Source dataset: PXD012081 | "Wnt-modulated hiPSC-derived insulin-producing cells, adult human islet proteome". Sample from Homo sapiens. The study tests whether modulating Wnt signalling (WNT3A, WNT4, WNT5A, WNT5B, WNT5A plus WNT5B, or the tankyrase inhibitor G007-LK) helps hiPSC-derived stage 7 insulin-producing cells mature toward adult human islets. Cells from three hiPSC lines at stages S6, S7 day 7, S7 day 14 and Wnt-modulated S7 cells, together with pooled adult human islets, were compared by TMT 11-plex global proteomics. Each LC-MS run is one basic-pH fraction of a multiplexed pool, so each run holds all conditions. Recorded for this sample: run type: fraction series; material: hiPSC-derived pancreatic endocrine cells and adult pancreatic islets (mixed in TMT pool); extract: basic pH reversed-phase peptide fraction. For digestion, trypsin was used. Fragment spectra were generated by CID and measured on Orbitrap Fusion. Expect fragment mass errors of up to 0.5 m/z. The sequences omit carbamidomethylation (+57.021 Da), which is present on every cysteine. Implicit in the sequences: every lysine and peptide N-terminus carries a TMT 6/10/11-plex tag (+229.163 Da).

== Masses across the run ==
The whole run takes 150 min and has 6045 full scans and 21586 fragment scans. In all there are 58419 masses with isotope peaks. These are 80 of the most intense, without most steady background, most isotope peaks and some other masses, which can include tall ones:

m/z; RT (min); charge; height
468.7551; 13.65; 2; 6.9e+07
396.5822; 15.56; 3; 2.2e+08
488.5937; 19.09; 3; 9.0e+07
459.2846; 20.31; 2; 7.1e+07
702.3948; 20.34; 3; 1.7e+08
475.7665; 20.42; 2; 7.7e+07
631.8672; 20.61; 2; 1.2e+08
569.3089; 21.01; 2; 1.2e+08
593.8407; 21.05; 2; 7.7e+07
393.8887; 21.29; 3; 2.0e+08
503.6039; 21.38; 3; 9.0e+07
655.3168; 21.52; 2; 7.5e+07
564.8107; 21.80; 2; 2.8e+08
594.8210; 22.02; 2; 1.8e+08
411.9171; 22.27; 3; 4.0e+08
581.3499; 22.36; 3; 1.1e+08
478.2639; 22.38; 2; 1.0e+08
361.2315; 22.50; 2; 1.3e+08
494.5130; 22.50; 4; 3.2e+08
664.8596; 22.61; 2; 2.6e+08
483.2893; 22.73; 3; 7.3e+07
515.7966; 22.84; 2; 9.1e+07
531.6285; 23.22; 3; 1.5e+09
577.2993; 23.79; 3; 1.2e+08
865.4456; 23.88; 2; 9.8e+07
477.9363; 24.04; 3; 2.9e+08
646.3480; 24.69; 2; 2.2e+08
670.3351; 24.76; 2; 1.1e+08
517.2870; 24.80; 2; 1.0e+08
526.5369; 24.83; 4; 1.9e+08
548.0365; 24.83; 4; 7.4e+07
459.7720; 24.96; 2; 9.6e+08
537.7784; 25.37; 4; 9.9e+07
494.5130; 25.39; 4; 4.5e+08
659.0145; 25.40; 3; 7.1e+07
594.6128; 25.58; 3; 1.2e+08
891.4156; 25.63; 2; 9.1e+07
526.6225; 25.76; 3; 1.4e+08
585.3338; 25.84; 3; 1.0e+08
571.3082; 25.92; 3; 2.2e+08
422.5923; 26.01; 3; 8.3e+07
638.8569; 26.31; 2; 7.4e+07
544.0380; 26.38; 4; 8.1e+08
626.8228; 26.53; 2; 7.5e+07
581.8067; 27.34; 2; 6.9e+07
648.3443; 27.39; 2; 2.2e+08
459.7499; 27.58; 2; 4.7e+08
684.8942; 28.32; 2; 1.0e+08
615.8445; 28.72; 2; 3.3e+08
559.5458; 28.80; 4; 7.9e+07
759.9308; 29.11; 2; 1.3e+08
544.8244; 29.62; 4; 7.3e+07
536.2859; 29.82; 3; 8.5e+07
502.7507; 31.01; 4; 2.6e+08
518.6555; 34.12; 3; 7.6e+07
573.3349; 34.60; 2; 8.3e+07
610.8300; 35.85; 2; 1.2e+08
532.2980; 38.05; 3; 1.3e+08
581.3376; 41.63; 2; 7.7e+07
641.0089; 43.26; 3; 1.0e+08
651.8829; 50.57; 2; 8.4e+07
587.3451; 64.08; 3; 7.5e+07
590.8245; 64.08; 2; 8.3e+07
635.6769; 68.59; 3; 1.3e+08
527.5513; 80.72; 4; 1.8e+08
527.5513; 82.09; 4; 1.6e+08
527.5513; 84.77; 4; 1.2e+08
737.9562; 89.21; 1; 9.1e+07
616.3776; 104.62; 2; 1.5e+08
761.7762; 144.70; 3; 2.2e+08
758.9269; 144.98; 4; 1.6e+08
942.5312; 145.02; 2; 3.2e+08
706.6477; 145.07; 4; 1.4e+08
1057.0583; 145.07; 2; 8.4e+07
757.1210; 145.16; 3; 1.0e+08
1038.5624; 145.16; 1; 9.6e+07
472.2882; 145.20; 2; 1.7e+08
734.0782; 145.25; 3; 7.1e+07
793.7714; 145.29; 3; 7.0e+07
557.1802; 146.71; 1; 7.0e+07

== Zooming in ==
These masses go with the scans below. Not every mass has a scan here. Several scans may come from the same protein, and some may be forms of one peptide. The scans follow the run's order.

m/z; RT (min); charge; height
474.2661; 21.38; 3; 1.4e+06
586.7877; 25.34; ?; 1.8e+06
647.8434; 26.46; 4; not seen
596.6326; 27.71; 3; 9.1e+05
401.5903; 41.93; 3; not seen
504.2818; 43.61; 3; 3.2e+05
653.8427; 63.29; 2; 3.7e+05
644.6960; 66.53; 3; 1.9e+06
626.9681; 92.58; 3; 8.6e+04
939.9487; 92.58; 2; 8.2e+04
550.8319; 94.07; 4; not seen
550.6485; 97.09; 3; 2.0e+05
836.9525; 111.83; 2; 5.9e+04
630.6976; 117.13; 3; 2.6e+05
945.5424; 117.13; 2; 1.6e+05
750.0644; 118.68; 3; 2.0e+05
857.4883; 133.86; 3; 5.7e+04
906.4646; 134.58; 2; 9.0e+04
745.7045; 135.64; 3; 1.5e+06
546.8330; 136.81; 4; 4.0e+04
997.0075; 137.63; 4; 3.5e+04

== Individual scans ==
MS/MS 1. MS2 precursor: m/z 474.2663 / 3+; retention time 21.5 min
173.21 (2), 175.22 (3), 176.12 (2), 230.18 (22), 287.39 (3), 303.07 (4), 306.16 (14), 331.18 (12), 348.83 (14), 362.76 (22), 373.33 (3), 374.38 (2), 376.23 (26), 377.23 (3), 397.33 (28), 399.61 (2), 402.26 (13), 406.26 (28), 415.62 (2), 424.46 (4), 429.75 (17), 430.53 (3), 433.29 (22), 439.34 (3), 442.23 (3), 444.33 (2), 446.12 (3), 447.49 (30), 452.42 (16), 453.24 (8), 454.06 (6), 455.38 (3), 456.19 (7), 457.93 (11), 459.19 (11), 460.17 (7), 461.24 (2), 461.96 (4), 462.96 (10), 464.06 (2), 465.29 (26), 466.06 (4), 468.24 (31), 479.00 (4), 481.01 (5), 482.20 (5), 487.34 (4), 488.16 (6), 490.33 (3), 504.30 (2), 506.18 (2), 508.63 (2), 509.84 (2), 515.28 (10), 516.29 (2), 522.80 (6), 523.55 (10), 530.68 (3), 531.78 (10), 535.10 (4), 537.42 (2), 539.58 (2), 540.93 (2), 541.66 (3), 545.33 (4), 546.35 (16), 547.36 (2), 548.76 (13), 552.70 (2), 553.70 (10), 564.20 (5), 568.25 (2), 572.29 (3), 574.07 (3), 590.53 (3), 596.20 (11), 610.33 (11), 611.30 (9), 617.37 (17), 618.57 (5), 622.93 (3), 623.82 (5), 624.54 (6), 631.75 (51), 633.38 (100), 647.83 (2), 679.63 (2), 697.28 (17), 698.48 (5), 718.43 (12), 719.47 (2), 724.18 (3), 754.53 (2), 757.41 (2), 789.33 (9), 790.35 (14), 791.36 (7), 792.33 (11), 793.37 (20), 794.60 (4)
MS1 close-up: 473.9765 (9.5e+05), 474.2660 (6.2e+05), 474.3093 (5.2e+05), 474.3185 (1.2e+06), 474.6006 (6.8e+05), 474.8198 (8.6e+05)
Match: DHEISYAK [98%]
Source protein: E3 ubiquitin-protein ligase UBR4 (UBR4, Q5T4S7)
Peak annotations:
m/z 468.24: prec-H2O+++
m/z 447.49: y2+
m/z 376.23: y1+
m/z 362.76: b4++
m/z 793.37: b5-H2O+ or y5-NH3+
m/z 697.28: y4+
m/z 306.16: b3++ or y3++
m/z 610.33: y3+
m/z 523.55: b7++
m/z 482.20: b2+
m/z 377.23: y1+ isotope

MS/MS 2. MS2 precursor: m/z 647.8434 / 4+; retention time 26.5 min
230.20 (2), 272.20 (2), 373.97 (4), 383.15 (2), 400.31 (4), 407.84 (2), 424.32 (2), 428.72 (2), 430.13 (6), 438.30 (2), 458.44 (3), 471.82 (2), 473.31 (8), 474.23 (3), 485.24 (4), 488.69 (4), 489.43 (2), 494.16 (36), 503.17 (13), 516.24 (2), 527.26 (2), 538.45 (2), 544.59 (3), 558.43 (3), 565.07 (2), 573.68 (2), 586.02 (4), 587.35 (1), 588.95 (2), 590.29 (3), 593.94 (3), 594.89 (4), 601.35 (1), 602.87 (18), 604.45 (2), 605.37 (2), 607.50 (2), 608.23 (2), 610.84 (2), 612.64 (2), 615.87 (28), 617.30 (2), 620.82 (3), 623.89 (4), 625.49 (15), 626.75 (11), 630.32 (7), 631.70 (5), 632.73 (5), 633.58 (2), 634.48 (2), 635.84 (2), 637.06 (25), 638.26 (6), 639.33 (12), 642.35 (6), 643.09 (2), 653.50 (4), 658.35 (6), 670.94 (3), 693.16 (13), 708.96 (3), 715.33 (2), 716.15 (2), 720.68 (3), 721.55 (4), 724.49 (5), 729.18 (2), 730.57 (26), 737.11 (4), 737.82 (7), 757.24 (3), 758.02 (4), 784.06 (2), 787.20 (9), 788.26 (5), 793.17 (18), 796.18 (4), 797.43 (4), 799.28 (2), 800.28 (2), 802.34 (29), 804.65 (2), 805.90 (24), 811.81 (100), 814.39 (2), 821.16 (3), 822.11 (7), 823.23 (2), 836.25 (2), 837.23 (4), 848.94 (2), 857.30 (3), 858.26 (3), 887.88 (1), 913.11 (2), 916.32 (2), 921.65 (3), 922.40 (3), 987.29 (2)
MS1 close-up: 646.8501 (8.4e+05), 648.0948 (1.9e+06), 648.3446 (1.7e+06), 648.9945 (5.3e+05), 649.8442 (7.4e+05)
Match: SLCREEAETPAEATGKPQR [99%]
Source protein: Protein KRI1 homolog (KRI1, Q8N9T8)
Peak annotations:
m/z 494.16: y7++
m/z 802.34: b12++
m/z 730.57: b16+++
m/z 793.17: y13++ or b12-H2O++
m/z 602.87: b8++
m/z 693.16: y11++ or b10-H2O++
m/z 503.17: b6++
m/z 400.31: y3+
m/z 590.29: b3+
m/z 814.39: y5+

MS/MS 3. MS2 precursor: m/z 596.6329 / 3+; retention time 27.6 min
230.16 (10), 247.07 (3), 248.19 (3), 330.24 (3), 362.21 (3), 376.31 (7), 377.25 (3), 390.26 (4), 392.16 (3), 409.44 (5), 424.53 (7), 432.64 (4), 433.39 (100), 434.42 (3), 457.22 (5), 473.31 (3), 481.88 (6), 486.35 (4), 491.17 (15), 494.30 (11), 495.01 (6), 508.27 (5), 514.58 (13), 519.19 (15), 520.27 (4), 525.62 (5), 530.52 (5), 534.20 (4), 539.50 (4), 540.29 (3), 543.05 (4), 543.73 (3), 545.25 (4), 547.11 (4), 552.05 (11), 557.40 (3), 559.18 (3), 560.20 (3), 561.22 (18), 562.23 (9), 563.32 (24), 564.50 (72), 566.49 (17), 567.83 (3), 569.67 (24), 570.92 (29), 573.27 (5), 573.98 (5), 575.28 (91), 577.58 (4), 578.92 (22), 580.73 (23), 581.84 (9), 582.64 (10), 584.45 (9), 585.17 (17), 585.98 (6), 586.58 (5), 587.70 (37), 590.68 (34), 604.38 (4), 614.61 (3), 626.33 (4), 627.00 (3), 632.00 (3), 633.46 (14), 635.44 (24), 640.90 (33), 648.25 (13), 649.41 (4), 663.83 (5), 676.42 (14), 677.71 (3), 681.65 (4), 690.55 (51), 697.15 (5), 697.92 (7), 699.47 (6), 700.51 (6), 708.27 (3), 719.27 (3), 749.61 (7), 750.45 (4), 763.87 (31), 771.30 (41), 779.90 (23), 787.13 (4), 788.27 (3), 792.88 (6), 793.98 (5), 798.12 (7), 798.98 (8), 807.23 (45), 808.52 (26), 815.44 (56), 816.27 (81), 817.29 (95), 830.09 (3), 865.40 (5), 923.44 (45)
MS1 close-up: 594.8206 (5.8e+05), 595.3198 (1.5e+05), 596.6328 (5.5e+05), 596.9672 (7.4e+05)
Match: CEECDKVFSR [99%]
Source protein: Zinc finger protein 600 (ZNF600, Q6ZNG1) (or a close relative)
Peak annotations:
m/z 433.39: y5++
m/z 690.55: b7++
m/z 923.44: b5+
m/z 807.23: b9++
m/z 590.68: prec-H2O+++
m/z 640.90: b6++
m/z 763.87: b8++
m/z 570.92: y7++
m/z 808.52: b4+
m/z 635.44: y8++
m/z 519.19: b2+
m/z 648.25: b3+
m/z 508.27: y4+
m/z 649.41: b3+ isotope
m/z 390.26: b1+
m/z 520.27: b2+ isotope
m/z 362.21: a1+

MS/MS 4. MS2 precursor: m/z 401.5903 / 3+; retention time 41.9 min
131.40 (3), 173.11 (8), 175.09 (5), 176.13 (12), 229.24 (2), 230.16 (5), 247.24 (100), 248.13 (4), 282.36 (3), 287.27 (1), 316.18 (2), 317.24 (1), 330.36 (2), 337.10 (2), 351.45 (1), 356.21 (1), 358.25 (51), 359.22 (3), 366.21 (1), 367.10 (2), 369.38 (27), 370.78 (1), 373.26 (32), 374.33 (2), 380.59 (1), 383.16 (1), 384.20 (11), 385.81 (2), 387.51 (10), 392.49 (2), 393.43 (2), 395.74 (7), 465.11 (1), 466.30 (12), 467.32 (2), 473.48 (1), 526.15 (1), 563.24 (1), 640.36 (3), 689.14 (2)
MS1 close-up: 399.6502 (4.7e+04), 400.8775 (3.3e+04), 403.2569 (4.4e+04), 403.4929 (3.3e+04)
Match: HVPPLALAR [99%]
Source protein: Four-jointed box protein 1 (FJX1, Q86VR8)
Peak annotations:
m/z 369.38: y7++
m/z 466.30: b2+
m/z 387.51: b5++
m/z 395.74: prec-H2O+++
m/z 175.09: y1+
m/z 282.36: b3++
m/z 640.36: y6+
m/z 467.32: b2+ isotope
m/z 367.10: b1+

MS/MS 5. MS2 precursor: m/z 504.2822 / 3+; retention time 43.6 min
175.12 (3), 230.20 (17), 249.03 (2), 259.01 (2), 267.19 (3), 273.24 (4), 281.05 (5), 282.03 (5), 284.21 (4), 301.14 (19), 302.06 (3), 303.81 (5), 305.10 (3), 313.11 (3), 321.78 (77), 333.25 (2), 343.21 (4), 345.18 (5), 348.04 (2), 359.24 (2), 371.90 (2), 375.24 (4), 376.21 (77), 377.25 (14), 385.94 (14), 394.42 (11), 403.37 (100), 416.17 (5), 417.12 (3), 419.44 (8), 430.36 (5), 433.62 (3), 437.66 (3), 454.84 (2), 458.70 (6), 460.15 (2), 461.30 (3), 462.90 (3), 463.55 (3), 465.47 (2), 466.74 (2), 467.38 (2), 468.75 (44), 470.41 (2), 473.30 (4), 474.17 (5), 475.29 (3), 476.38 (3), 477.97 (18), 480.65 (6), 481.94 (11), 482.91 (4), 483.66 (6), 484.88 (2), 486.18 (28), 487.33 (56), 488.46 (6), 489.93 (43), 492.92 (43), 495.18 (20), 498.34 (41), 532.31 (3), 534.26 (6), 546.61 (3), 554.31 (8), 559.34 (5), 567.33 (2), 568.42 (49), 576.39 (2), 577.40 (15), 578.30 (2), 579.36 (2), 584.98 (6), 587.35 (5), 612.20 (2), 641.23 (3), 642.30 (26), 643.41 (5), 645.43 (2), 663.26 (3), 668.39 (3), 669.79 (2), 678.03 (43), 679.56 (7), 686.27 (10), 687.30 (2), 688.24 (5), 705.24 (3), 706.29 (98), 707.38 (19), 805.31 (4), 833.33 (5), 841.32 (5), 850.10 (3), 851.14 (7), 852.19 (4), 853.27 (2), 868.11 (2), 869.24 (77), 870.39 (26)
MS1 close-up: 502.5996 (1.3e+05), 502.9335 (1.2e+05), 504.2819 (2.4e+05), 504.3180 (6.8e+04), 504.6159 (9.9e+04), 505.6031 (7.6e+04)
Match: LFSEYHEK [99%]
Source protein: Haloacid dehalogenase-like hydrolase domain-containing 5 (HDHD5, Q9BXW7)
Peak annotations:
m/z 403.37: y4++
m/z 706.29: b4+
m/z 376.21: y1+
m/z 869.24: b5+
m/z 321.78: y3++
m/z 568.42: b7++
m/z 498.34: prec-H2O+++
m/z 642.30: y3+
m/z 870.39: b5+ isotope
m/z 495.18: b6-H2O++ or b6-NH3++
m/z 707.38: b4+ isotope
m/z 577.40: b3+
m/z 377.25: y1+ isotope
m/z 394.42: y4-H2O++
m/z 643.41: y3+ isotope
m/z 343.21: b1+
m/z 805.31: y4+
m/z 578.30: b3+ isotope

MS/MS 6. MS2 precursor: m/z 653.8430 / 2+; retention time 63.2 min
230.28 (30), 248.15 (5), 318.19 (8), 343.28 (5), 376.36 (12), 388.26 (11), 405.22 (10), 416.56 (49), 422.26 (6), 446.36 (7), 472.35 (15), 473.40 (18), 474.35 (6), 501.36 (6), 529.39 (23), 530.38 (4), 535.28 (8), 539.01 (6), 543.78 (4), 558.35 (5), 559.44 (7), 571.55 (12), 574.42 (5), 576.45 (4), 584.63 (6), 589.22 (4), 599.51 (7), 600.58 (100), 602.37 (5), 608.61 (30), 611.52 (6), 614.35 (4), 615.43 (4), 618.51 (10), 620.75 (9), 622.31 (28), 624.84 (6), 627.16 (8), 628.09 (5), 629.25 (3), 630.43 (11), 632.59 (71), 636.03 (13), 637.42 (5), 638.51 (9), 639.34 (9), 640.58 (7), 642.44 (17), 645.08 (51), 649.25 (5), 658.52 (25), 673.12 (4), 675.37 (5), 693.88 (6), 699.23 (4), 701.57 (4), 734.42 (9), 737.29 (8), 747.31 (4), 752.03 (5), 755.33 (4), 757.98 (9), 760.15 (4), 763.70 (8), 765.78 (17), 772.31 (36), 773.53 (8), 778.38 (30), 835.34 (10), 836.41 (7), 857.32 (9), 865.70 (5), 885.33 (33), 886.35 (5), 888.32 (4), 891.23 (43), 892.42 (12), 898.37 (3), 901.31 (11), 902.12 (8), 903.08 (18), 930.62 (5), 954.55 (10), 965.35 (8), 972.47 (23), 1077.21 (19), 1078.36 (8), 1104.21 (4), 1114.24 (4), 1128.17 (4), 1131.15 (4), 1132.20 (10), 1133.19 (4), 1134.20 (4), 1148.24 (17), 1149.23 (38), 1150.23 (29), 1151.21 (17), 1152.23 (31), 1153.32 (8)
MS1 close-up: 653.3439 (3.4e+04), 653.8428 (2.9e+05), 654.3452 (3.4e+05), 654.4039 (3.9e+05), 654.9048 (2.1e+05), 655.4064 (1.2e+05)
Match: WLENISCR [99%]
Source protein: Dimethyladenosine transferase 1, mitochondrial (TFB1M, Q8WVM0)
Peak annotations:
m/z 645.08: prec-H2O++
m/z 891.23: y7+
m/z 772.31: b4+
m/z 885.33: b5+
m/z 778.38: y6+
m/z 658.52: b3+
m/z 972.47: b6+
m/z 529.39: b2+
m/z 892.42: y7+ isotope
m/z 630.43: a3+
m/z 388.26: a1+
m/z 405.22: y3-NH3+
m/z 954.55: b6-H2O+
m/z 535.28: y4+
m/z 318.19: y2-NH3+
m/z 422.26: y3+
m/z 501.36: a2+
m/z 886.35: b5+ isotope
m/z 649.25: y5+
m/z 755.33: b4-NH3+
m/z 530.38: b2+ isotope

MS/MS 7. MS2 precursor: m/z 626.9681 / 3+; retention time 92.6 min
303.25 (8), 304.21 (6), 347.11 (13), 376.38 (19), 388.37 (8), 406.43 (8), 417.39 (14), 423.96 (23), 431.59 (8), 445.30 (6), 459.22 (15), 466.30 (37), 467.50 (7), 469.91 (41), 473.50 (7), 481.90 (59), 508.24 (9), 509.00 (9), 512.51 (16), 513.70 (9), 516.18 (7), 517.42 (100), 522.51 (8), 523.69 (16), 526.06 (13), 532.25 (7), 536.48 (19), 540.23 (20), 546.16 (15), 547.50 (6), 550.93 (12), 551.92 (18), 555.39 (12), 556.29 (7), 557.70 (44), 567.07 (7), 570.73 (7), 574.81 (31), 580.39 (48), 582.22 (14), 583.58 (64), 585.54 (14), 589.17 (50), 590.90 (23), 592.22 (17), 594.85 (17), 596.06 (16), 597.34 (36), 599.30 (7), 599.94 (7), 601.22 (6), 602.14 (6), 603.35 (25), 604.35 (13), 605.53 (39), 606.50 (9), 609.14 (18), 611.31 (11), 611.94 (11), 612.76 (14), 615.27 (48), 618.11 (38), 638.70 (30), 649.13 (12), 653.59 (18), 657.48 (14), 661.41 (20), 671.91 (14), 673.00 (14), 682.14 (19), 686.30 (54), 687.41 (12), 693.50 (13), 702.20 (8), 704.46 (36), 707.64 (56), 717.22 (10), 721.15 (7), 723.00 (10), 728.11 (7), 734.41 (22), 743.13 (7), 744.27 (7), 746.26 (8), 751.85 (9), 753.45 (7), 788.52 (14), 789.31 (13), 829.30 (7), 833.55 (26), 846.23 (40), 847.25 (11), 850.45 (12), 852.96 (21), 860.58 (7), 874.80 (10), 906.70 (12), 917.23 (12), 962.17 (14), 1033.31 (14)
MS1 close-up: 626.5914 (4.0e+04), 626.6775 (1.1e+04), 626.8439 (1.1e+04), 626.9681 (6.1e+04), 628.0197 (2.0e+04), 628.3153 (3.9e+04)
Match: DLVFEEACGYYQR [99%]
Source protein: BLOC-2 complex member HPS6 (HPS6, Q86YV9)
Peak annotations:
m/z 517.42: b7++
m/z 481.90: b6++
m/z 707.64: b10++
m/z 686.30: y5+
m/z 846.23: y6+
m/z 466.30: y3+
m/z 704.46: b4+
m/z 597.34: b8++
m/z 833.55: b5+
m/z 423.96: y6++
m/z 852.96: b12++
m/z 523.69: y8++
m/z 459.22: y7++
m/z 687.41: y5+ isotope
m/z 847.25: y6+ isotope
m/z 611.31: y4-H2O+
m/z 303.25: y2+

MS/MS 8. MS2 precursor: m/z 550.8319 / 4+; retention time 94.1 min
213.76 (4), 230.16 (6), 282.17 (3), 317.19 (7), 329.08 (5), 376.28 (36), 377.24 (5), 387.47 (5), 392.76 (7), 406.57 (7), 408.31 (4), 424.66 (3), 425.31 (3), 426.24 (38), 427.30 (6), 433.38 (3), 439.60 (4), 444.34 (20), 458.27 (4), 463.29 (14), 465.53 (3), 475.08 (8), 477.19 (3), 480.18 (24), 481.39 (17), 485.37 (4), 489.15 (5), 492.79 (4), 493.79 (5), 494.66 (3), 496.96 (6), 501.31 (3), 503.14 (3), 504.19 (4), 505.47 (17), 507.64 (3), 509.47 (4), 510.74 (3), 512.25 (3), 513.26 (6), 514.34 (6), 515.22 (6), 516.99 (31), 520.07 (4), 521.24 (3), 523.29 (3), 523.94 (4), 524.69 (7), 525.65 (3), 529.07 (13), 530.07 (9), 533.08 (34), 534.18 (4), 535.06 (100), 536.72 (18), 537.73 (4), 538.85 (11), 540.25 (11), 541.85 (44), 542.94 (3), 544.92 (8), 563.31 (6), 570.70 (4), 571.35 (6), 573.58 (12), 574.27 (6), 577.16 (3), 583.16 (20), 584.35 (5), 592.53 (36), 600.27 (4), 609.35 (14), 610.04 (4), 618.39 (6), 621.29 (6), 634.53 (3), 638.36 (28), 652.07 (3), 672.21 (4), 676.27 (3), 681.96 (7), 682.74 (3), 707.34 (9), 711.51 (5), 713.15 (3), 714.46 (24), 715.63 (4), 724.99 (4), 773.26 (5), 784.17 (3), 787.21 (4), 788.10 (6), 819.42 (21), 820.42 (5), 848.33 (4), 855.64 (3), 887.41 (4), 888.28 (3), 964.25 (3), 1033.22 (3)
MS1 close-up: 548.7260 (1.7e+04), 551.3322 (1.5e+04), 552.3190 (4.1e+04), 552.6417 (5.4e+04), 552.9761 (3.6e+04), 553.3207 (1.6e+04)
Match: GILAEM[Oxidation]KPLPLHPPGR [99%]
Source protein: Carbohydrate sulfotransferase 14 (CHST14, Q8NCH0)
Peak annotations:
m/z 426.24: y4+
m/z 592.53: b12+++
m/z 714.46: b9++
m/z 819.42: b11++
m/z 609.35: b7++
m/z 427.30: y4+ isotope
m/z 563.31: y5+
m/z 485.37: a3+

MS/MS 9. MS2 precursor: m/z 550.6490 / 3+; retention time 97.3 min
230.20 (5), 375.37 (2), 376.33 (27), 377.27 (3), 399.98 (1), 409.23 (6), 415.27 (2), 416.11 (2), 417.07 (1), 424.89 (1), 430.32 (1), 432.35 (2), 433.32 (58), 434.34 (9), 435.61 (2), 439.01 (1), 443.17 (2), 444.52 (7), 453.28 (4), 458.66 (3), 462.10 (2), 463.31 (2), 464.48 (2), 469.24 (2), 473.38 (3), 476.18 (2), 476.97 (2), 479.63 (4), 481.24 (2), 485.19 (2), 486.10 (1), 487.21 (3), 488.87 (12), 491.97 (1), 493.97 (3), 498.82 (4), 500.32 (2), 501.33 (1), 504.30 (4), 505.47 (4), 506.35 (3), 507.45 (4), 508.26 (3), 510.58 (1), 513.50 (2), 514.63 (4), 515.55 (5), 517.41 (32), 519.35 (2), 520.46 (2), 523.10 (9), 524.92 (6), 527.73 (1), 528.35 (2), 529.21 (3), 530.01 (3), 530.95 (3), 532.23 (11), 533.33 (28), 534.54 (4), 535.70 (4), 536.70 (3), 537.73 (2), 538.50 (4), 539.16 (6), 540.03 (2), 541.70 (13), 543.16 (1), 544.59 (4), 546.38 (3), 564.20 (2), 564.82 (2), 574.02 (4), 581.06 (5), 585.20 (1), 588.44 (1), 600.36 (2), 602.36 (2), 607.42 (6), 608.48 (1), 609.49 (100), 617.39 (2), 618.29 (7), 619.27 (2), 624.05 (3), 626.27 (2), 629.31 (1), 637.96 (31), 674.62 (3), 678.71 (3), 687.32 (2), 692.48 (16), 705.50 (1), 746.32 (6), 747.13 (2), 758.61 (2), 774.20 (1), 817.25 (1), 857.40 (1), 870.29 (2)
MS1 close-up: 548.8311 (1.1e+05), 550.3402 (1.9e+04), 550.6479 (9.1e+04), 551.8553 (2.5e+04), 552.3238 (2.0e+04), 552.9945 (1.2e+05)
Match: CEVSSLAGALGK [99%]
Source protein: Nucleolar protein 11 (NOL11, Q9H8H0)
Peak annotations:
m/z 609.49: b10++
m/z 433.32: y2+
m/z 637.96: b11++
m/z 376.33: y1+
m/z 488.87: b7++
m/z 434.34: y2+ isotope
m/z 618.29: b3+
m/z 377.27: y1+ isotope
m/z 546.38: y3+
m/z 473.38: y8++
m/z 619.27: b3+ isotope

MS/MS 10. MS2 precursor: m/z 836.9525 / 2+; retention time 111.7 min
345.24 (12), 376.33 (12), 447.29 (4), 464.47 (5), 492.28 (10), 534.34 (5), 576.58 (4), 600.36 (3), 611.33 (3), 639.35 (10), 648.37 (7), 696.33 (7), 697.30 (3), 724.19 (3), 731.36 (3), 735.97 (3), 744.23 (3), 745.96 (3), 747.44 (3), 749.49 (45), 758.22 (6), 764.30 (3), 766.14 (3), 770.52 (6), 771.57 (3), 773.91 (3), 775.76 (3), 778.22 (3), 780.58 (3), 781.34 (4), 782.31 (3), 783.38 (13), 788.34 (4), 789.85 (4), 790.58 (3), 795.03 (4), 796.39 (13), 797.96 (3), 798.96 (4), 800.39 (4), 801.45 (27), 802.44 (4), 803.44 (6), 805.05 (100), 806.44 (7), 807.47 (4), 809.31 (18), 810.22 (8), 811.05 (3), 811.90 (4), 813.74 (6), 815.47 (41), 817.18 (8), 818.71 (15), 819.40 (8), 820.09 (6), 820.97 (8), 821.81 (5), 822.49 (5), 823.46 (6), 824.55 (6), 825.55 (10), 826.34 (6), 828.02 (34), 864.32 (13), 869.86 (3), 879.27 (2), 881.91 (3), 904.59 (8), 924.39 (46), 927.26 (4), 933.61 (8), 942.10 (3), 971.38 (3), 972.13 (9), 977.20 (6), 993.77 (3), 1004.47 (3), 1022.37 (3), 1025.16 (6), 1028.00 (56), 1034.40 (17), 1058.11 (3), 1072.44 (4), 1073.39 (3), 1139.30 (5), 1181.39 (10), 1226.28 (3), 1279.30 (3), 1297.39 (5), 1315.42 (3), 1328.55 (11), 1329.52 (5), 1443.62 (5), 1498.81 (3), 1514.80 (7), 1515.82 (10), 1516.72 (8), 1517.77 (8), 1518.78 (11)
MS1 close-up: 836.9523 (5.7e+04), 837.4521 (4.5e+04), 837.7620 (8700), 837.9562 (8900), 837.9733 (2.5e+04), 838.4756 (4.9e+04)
Match: DFFGLDTNSAK [99%]
Source protein: FMR1-interacting protein NUFIP1 (NUFIP1, Q9UHK0)
Peak annotations:
m/z 924.39: b6+
m/z 749.49: y5+
m/z 828.02: prec-H2O++
m/z 809.31: b5+
m/z 1034.40: y8+
m/z 864.32: y6+
m/z 376.33: y1+
m/z 345.24: b1+
m/z 1328.55: y10+
m/z 1181.39: y9+
m/z 492.28: b2+
m/z 639.35: b3+
m/z 810.22: b5+ isotope
m/z 696.33: b4+
m/z 648.37: y4+
m/z 1329.52: y10+ isotope
m/z 534.34: y3+
m/z 447.29: y2+
m/z 611.33: a3+
m/z 697.30: b4+ isotope
m/z 731.36: y5-H2O+

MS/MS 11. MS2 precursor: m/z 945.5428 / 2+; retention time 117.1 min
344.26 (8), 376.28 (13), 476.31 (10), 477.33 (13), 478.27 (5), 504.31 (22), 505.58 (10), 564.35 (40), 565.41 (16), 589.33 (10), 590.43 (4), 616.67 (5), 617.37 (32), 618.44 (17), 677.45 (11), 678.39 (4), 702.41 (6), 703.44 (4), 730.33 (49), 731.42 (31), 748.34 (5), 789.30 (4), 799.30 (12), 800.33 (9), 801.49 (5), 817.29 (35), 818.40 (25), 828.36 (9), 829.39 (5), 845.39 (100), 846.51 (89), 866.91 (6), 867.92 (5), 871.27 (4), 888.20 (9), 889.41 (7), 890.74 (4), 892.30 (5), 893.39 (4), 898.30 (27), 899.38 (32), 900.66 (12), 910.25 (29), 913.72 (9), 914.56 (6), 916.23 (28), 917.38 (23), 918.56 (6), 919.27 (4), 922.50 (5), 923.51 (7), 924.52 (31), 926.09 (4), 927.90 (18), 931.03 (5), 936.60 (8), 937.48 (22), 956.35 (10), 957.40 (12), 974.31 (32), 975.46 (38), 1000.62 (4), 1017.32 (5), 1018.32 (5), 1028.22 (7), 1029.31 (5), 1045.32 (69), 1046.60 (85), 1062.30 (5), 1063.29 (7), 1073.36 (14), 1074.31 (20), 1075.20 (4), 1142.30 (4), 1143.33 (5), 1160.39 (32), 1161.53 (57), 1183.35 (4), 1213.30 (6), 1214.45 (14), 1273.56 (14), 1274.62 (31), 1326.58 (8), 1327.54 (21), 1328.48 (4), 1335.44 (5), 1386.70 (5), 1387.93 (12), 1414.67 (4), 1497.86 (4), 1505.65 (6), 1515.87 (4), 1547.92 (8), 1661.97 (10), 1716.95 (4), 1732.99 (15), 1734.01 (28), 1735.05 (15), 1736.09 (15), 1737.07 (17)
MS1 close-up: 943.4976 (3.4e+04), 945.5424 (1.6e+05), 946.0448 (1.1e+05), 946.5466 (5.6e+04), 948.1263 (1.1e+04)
Match: NCLLSVEPAISTK [99%]
Source protein: Tubulin--tyrosine ligase (TTL, Q8NG68)
Peak annotations:
m/z 845.39: y6+
m/z 1045.32: b7+
m/z 730.33: b4+
m/z 564.35: y3+
m/z 817.29: b5+
m/z 617.37: b3+
m/z 899.38: b6-NH3+
m/z 974.31: y7+
m/z 1160.39: y9+
m/z 731.42: b4+ isotope
m/z 916.23: b6+
m/z 898.30: b6-H2O+
m/z 504.31: b2+
m/z 618.44: b3+ isotope
m/z 565.41: y3+ isotope
m/z 1273.56: y10+
m/z 1073.36: y8+
m/z 477.33: y2+
m/z 376.28: y1+
m/z 799.30: b5-H2O+
m/z 957.40: y7-NH3+
m/z 677.45: y4+
m/z 589.33: a3+
m/z 956.35: y7-H2O+
m/z 828.36: y6-NH3+
m/z 936.60: prec-H2O++
m/z 1326.58: b10+
m/z 344.26: b1+
m/z 702.41: a4+
m/z 1386.70: y11+
m/z 748.34: y5+
m/z 478.27: y2+ isotope
m/z 829.39: y6-NH3+ isotope
m/z 678.39: y4+ isotope
m/z 789.30: a5+

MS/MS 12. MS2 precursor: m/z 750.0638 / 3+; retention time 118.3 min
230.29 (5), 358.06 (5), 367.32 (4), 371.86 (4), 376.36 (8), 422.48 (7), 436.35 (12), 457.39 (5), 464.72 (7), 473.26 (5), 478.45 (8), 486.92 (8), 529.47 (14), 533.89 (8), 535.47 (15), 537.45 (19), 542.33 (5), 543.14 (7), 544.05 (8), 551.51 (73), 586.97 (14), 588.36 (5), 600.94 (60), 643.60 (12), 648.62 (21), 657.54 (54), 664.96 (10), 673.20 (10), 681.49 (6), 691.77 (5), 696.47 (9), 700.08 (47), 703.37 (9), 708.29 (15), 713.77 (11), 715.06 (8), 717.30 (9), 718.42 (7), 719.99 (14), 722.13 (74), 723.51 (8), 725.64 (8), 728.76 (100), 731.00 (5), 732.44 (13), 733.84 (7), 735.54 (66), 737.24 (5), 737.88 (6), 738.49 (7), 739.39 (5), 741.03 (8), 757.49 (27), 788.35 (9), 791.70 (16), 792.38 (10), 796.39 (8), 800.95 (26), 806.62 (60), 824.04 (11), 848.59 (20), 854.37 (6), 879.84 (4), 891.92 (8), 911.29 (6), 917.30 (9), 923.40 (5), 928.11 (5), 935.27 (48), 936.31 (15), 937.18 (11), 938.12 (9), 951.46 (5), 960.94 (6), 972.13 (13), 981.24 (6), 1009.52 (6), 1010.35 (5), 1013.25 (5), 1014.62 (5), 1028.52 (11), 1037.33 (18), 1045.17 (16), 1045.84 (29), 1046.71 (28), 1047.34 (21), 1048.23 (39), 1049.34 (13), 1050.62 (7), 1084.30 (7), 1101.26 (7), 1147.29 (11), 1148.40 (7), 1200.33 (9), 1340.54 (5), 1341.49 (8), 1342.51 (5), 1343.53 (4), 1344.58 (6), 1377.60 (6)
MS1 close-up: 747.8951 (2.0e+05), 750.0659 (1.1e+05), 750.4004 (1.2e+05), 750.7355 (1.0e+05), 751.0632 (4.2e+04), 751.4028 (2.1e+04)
Match: VQREETEVLEASLCSLR [99%]
Source protein: Rab GTPase-binding effector protein 2 (RABEP2, Q9H5N1)
Peak annotations:
m/z 722.13: b10++
m/z 551.51: b7++
m/z 735.54: y6+
m/z 806.62: y7+
m/z 600.94: b8++
m/z 657.54: b9++
m/z 757.49: b11++
m/z 800.95: b12++
m/z 648.62: y5+ or b9-H2O++
m/z 848.59: b13-H2O++
m/z 535.47: y4+
m/z 972.13: b15-H2O++
m/z 436.35: b5++
m/z 725.64: b4-NH3+
m/z 981.24: b15++
m/z 457.39: b2+

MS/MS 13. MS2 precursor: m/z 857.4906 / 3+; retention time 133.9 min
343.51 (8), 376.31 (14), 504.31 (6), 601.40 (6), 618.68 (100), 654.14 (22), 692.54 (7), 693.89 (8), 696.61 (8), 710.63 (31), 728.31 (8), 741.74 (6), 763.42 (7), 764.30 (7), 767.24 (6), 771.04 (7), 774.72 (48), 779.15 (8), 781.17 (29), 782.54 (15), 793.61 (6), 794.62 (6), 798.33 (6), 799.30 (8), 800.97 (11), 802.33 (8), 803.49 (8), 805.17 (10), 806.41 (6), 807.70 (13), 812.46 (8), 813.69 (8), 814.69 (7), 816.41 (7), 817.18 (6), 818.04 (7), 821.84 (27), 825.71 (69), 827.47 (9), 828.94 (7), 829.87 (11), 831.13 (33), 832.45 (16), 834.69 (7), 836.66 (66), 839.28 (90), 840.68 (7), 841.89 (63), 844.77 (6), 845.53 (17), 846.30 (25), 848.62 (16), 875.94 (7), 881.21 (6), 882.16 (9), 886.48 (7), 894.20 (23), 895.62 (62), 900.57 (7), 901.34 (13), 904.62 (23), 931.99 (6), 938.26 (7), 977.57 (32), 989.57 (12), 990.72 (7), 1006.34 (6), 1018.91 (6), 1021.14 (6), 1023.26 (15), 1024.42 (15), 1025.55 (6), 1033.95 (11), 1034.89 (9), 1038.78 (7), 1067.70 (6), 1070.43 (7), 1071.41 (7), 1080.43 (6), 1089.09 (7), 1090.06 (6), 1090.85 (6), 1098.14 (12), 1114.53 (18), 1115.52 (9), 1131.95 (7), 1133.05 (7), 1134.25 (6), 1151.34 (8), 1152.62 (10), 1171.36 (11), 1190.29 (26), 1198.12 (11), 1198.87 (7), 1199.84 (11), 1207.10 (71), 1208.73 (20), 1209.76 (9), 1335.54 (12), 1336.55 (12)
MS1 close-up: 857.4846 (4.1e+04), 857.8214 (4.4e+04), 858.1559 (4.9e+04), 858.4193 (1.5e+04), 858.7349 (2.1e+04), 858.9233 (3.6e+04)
Match: LYQEKDALQEIYNQK [99%]
Source protein: 1-acyl-sn-glycerol-3-phosphate acyltransferase gamma (AGPAT3, Q9NRZ7)
Peak annotations:
m/z 618.68: b6++
m/z 839.28: b10++
m/z 895.62: b11++
m/z 774.72: b9++
m/z 710.63: b8++
m/z 781.17: y4+
m/z 894.20: y5+
m/z 904.62: y11++
m/z 654.14: b7++
m/z 1114.53: y14++
m/z 1023.26: y6+
m/z 1098.14: b14++
m/z 1335.54: y9+
m/z 1336.55: y9+ isotope
m/z 1033.95: b13++
m/z 829.87: b10-H2O++
m/z 1151.34: y7+
m/z 1006.34: y6-NH3+

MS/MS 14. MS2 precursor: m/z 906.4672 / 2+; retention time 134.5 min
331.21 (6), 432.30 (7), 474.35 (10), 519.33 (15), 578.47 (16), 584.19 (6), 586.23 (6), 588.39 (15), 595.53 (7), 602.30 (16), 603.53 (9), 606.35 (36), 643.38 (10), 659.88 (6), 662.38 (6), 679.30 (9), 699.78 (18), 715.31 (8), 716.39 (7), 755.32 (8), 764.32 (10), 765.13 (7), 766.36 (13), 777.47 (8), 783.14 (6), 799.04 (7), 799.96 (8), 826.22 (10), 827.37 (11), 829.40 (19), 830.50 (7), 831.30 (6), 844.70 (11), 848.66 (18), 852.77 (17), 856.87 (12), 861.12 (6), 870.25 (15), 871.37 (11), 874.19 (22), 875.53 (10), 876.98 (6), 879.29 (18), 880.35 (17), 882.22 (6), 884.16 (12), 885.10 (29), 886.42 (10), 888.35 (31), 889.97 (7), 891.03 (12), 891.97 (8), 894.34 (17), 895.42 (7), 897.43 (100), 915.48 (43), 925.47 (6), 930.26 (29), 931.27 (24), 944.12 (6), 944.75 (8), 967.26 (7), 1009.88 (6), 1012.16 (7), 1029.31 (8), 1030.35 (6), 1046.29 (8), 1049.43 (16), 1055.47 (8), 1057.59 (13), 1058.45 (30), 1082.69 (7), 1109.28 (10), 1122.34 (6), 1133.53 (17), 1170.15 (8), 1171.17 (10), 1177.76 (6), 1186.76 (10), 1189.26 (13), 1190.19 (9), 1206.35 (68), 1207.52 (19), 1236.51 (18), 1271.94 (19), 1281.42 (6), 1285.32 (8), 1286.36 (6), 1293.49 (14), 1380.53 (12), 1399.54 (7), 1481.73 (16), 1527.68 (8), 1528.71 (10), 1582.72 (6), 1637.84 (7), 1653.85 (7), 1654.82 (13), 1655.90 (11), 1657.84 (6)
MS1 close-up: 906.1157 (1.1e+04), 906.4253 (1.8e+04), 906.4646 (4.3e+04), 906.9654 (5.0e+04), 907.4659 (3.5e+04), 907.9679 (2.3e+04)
Match: TTSSPPDMSPFFLR [99%]
Source protein: E3 ubiquitin-protein ligase UBR4 (UBR4, Q5T4S7)
Peak annotations:
m/z 1206.35: y10+
m/z 915.48: b7+
m/z 606.35: b4+
m/z 1207.52: y10+ isotope
m/z 1133.53: b9+
m/z 1481.73: y13+
m/z 588.39: b4-H2O+
m/z 519.33: b3+
m/z 1293.49: y11+
m/z 766.36: y6+
m/z 1380.53: y12+
m/z 679.30: y5+
m/z 432.30: b2+
m/z 1637.84: b13+
m/z 662.38: y5-NH3+
m/z 331.21: b1+

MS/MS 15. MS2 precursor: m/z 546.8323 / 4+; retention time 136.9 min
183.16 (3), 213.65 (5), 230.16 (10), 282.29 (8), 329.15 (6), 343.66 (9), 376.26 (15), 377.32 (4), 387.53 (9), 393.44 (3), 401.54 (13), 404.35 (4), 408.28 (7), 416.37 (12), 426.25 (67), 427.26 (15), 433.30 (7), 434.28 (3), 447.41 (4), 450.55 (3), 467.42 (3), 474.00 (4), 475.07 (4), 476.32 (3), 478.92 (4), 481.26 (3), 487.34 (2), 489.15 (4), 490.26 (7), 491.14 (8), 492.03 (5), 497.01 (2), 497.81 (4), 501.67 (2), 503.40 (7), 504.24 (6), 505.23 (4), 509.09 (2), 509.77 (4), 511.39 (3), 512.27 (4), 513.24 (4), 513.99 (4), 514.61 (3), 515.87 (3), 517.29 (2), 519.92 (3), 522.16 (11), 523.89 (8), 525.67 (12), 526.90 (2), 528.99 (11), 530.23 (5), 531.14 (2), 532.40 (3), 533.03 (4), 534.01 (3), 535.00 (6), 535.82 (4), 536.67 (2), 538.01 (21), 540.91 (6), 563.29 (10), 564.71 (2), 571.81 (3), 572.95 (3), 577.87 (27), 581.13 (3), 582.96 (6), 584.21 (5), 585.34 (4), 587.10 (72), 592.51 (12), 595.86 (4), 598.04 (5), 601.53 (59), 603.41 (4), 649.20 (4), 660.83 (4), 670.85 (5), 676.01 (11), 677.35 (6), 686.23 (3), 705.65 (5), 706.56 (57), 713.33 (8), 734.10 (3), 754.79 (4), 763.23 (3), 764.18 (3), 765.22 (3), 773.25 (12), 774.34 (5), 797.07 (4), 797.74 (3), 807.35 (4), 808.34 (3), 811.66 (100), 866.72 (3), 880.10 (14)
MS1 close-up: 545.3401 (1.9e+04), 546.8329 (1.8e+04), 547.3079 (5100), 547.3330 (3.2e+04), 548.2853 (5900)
Compared with scan 8, the neutral mass is about 16.00 Da lighter. Shared peaks include that scan's y4+ and y5+. Moved by the same mass, divided by the ion's charge: that scan's b7++ to 601.53, b9++ to 706.56, b11++ to 811.66, b12+++ to 587.10.
Match: GILAEMKPLPLHPPGR [99%]
Source protein: Carbohydrate sulfotransferase 14 (CHST14, Q8NCH0)
Peak annotations:
m/z 811.66: b11++
m/z 587.10: b12+++
m/z 426.25: y4+
m/z 601.53: b7++
m/z 706.56: b9++
m/z 427.26: y4+ isotope
m/z 880.10: b12++
m/z 773.25: y7+
m/z 563.29: y5+
m/z 282.29: y5++
m/z 713.33: b5+
m/z 329.15: y3+
m/z 774.34: y7+ isotope

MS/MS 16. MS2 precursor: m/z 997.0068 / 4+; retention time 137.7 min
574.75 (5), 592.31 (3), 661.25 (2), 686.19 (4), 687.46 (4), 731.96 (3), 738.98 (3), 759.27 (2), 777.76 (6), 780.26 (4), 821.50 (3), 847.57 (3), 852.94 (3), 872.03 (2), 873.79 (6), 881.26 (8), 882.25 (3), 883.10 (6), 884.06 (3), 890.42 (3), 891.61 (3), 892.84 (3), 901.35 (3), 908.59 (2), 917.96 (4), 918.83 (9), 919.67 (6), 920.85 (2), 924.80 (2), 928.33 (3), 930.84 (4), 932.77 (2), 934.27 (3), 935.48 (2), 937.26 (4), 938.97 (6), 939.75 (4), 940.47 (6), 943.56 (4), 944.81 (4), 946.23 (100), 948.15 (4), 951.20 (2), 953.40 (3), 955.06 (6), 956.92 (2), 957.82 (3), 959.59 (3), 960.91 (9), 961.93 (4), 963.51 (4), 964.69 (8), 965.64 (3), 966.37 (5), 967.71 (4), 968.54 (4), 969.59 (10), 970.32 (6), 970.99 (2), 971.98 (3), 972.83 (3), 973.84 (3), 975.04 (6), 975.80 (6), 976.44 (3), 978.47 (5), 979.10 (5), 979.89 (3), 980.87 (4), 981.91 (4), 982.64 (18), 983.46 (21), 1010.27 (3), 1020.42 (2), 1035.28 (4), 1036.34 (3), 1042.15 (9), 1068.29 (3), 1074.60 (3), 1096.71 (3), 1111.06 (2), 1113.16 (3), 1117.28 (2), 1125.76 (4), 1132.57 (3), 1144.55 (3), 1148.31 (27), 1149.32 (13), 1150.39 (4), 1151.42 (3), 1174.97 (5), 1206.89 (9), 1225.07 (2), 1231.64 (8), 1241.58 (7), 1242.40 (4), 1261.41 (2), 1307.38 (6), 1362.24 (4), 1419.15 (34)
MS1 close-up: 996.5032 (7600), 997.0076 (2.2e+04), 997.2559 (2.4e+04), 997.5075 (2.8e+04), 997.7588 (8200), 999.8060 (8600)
Match: KLNSSGGGDSDM[Oxidation]AAAQPGTEIFNLPAVTTSGSVSSR via the M+1 peak [65%]; else KLNSSGGGDSDMAAAQP[Oxidation]GTEIFNLPAVTTSGSVSSR via the M+1 peak [20%]
These differ only in where the modification sits.
Source protein: Nuclear receptor corepressor 1 (NCOR1, O75376)
Peak annotations, taking the likeliest candidate:
m/z 1419.15: b24++
m/z 1148.31: y12+
m/z 983.46: b16++
m/z 1149.32: y12+ isotope
m/z 918.83: b15++
m/z 881.26: y9+
m/z 592.31: y6+
m/z 882.25: y9+ isotope

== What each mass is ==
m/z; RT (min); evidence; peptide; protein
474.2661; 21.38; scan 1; DHEISYAK; UBR4
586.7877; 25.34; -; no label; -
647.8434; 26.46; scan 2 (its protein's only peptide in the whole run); SLCREEAETPAEATGKPQR; KRI1 (rests on one peptide)
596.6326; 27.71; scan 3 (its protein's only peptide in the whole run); CEECDKVFSR; ZNF600 (or a close relative) (rests on one peptide)
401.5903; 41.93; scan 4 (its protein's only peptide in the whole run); HVPPLALAR; FJX1 (rests on one peptide)
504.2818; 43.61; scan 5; LFSEYHEK; HDHD5
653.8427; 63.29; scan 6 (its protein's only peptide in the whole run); WLENISCR; TFB1M (rests on one peptide)
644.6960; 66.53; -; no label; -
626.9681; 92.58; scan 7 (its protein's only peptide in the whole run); DLVFEEACGYYQR; HPS6 (rests on one peptide)
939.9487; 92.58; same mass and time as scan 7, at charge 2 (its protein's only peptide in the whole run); DLVFEEACGYYQR; HPS6 (rests on one peptide)
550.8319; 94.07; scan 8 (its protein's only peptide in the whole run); GILAEM[Oxidation]KPLPLHPPGR; CHST14 (rests on one peptide)
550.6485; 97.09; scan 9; CEVSSLAGALGK; NOL11
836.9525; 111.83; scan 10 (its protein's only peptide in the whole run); DFFGLDTNSAK; NUFIP1 (rests on one peptide)
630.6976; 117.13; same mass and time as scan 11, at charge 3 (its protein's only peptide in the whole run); NCLLSVEPAISTK; TTL (rests on one peptide)
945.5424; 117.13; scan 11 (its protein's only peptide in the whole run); NCLLSVEPAISTK; TTL (rests on one peptide)
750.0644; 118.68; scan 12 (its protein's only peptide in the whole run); VQREETEVLEASLCSLR; RABEP2 (rests on one peptide)
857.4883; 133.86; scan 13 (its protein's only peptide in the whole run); LYQEKDALQEIYNQK; AGPAT3 (rests on one peptide)
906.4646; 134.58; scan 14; TTSSPPDMSPFFLR; UBR4
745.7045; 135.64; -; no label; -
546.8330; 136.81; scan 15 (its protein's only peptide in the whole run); GILAEMKPLPLHPPGR; CHST14 (rests on one peptide)
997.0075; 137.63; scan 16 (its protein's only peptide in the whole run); KLNSSGGGDSDM[Oxidation]AAAQPGTEIFNLPAVTTSGSVSSR via the M+1 peak (site uncertain); NCOR1 (rests on one peptide)

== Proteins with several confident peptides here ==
- Scans 1 and 14: 2 peptides of E3 ubiquitin-protein ligase UBR4 (UBR4, Q5T4S7). These scans cover residues 1701-1708 and 3129-3142 of its 5183 residues.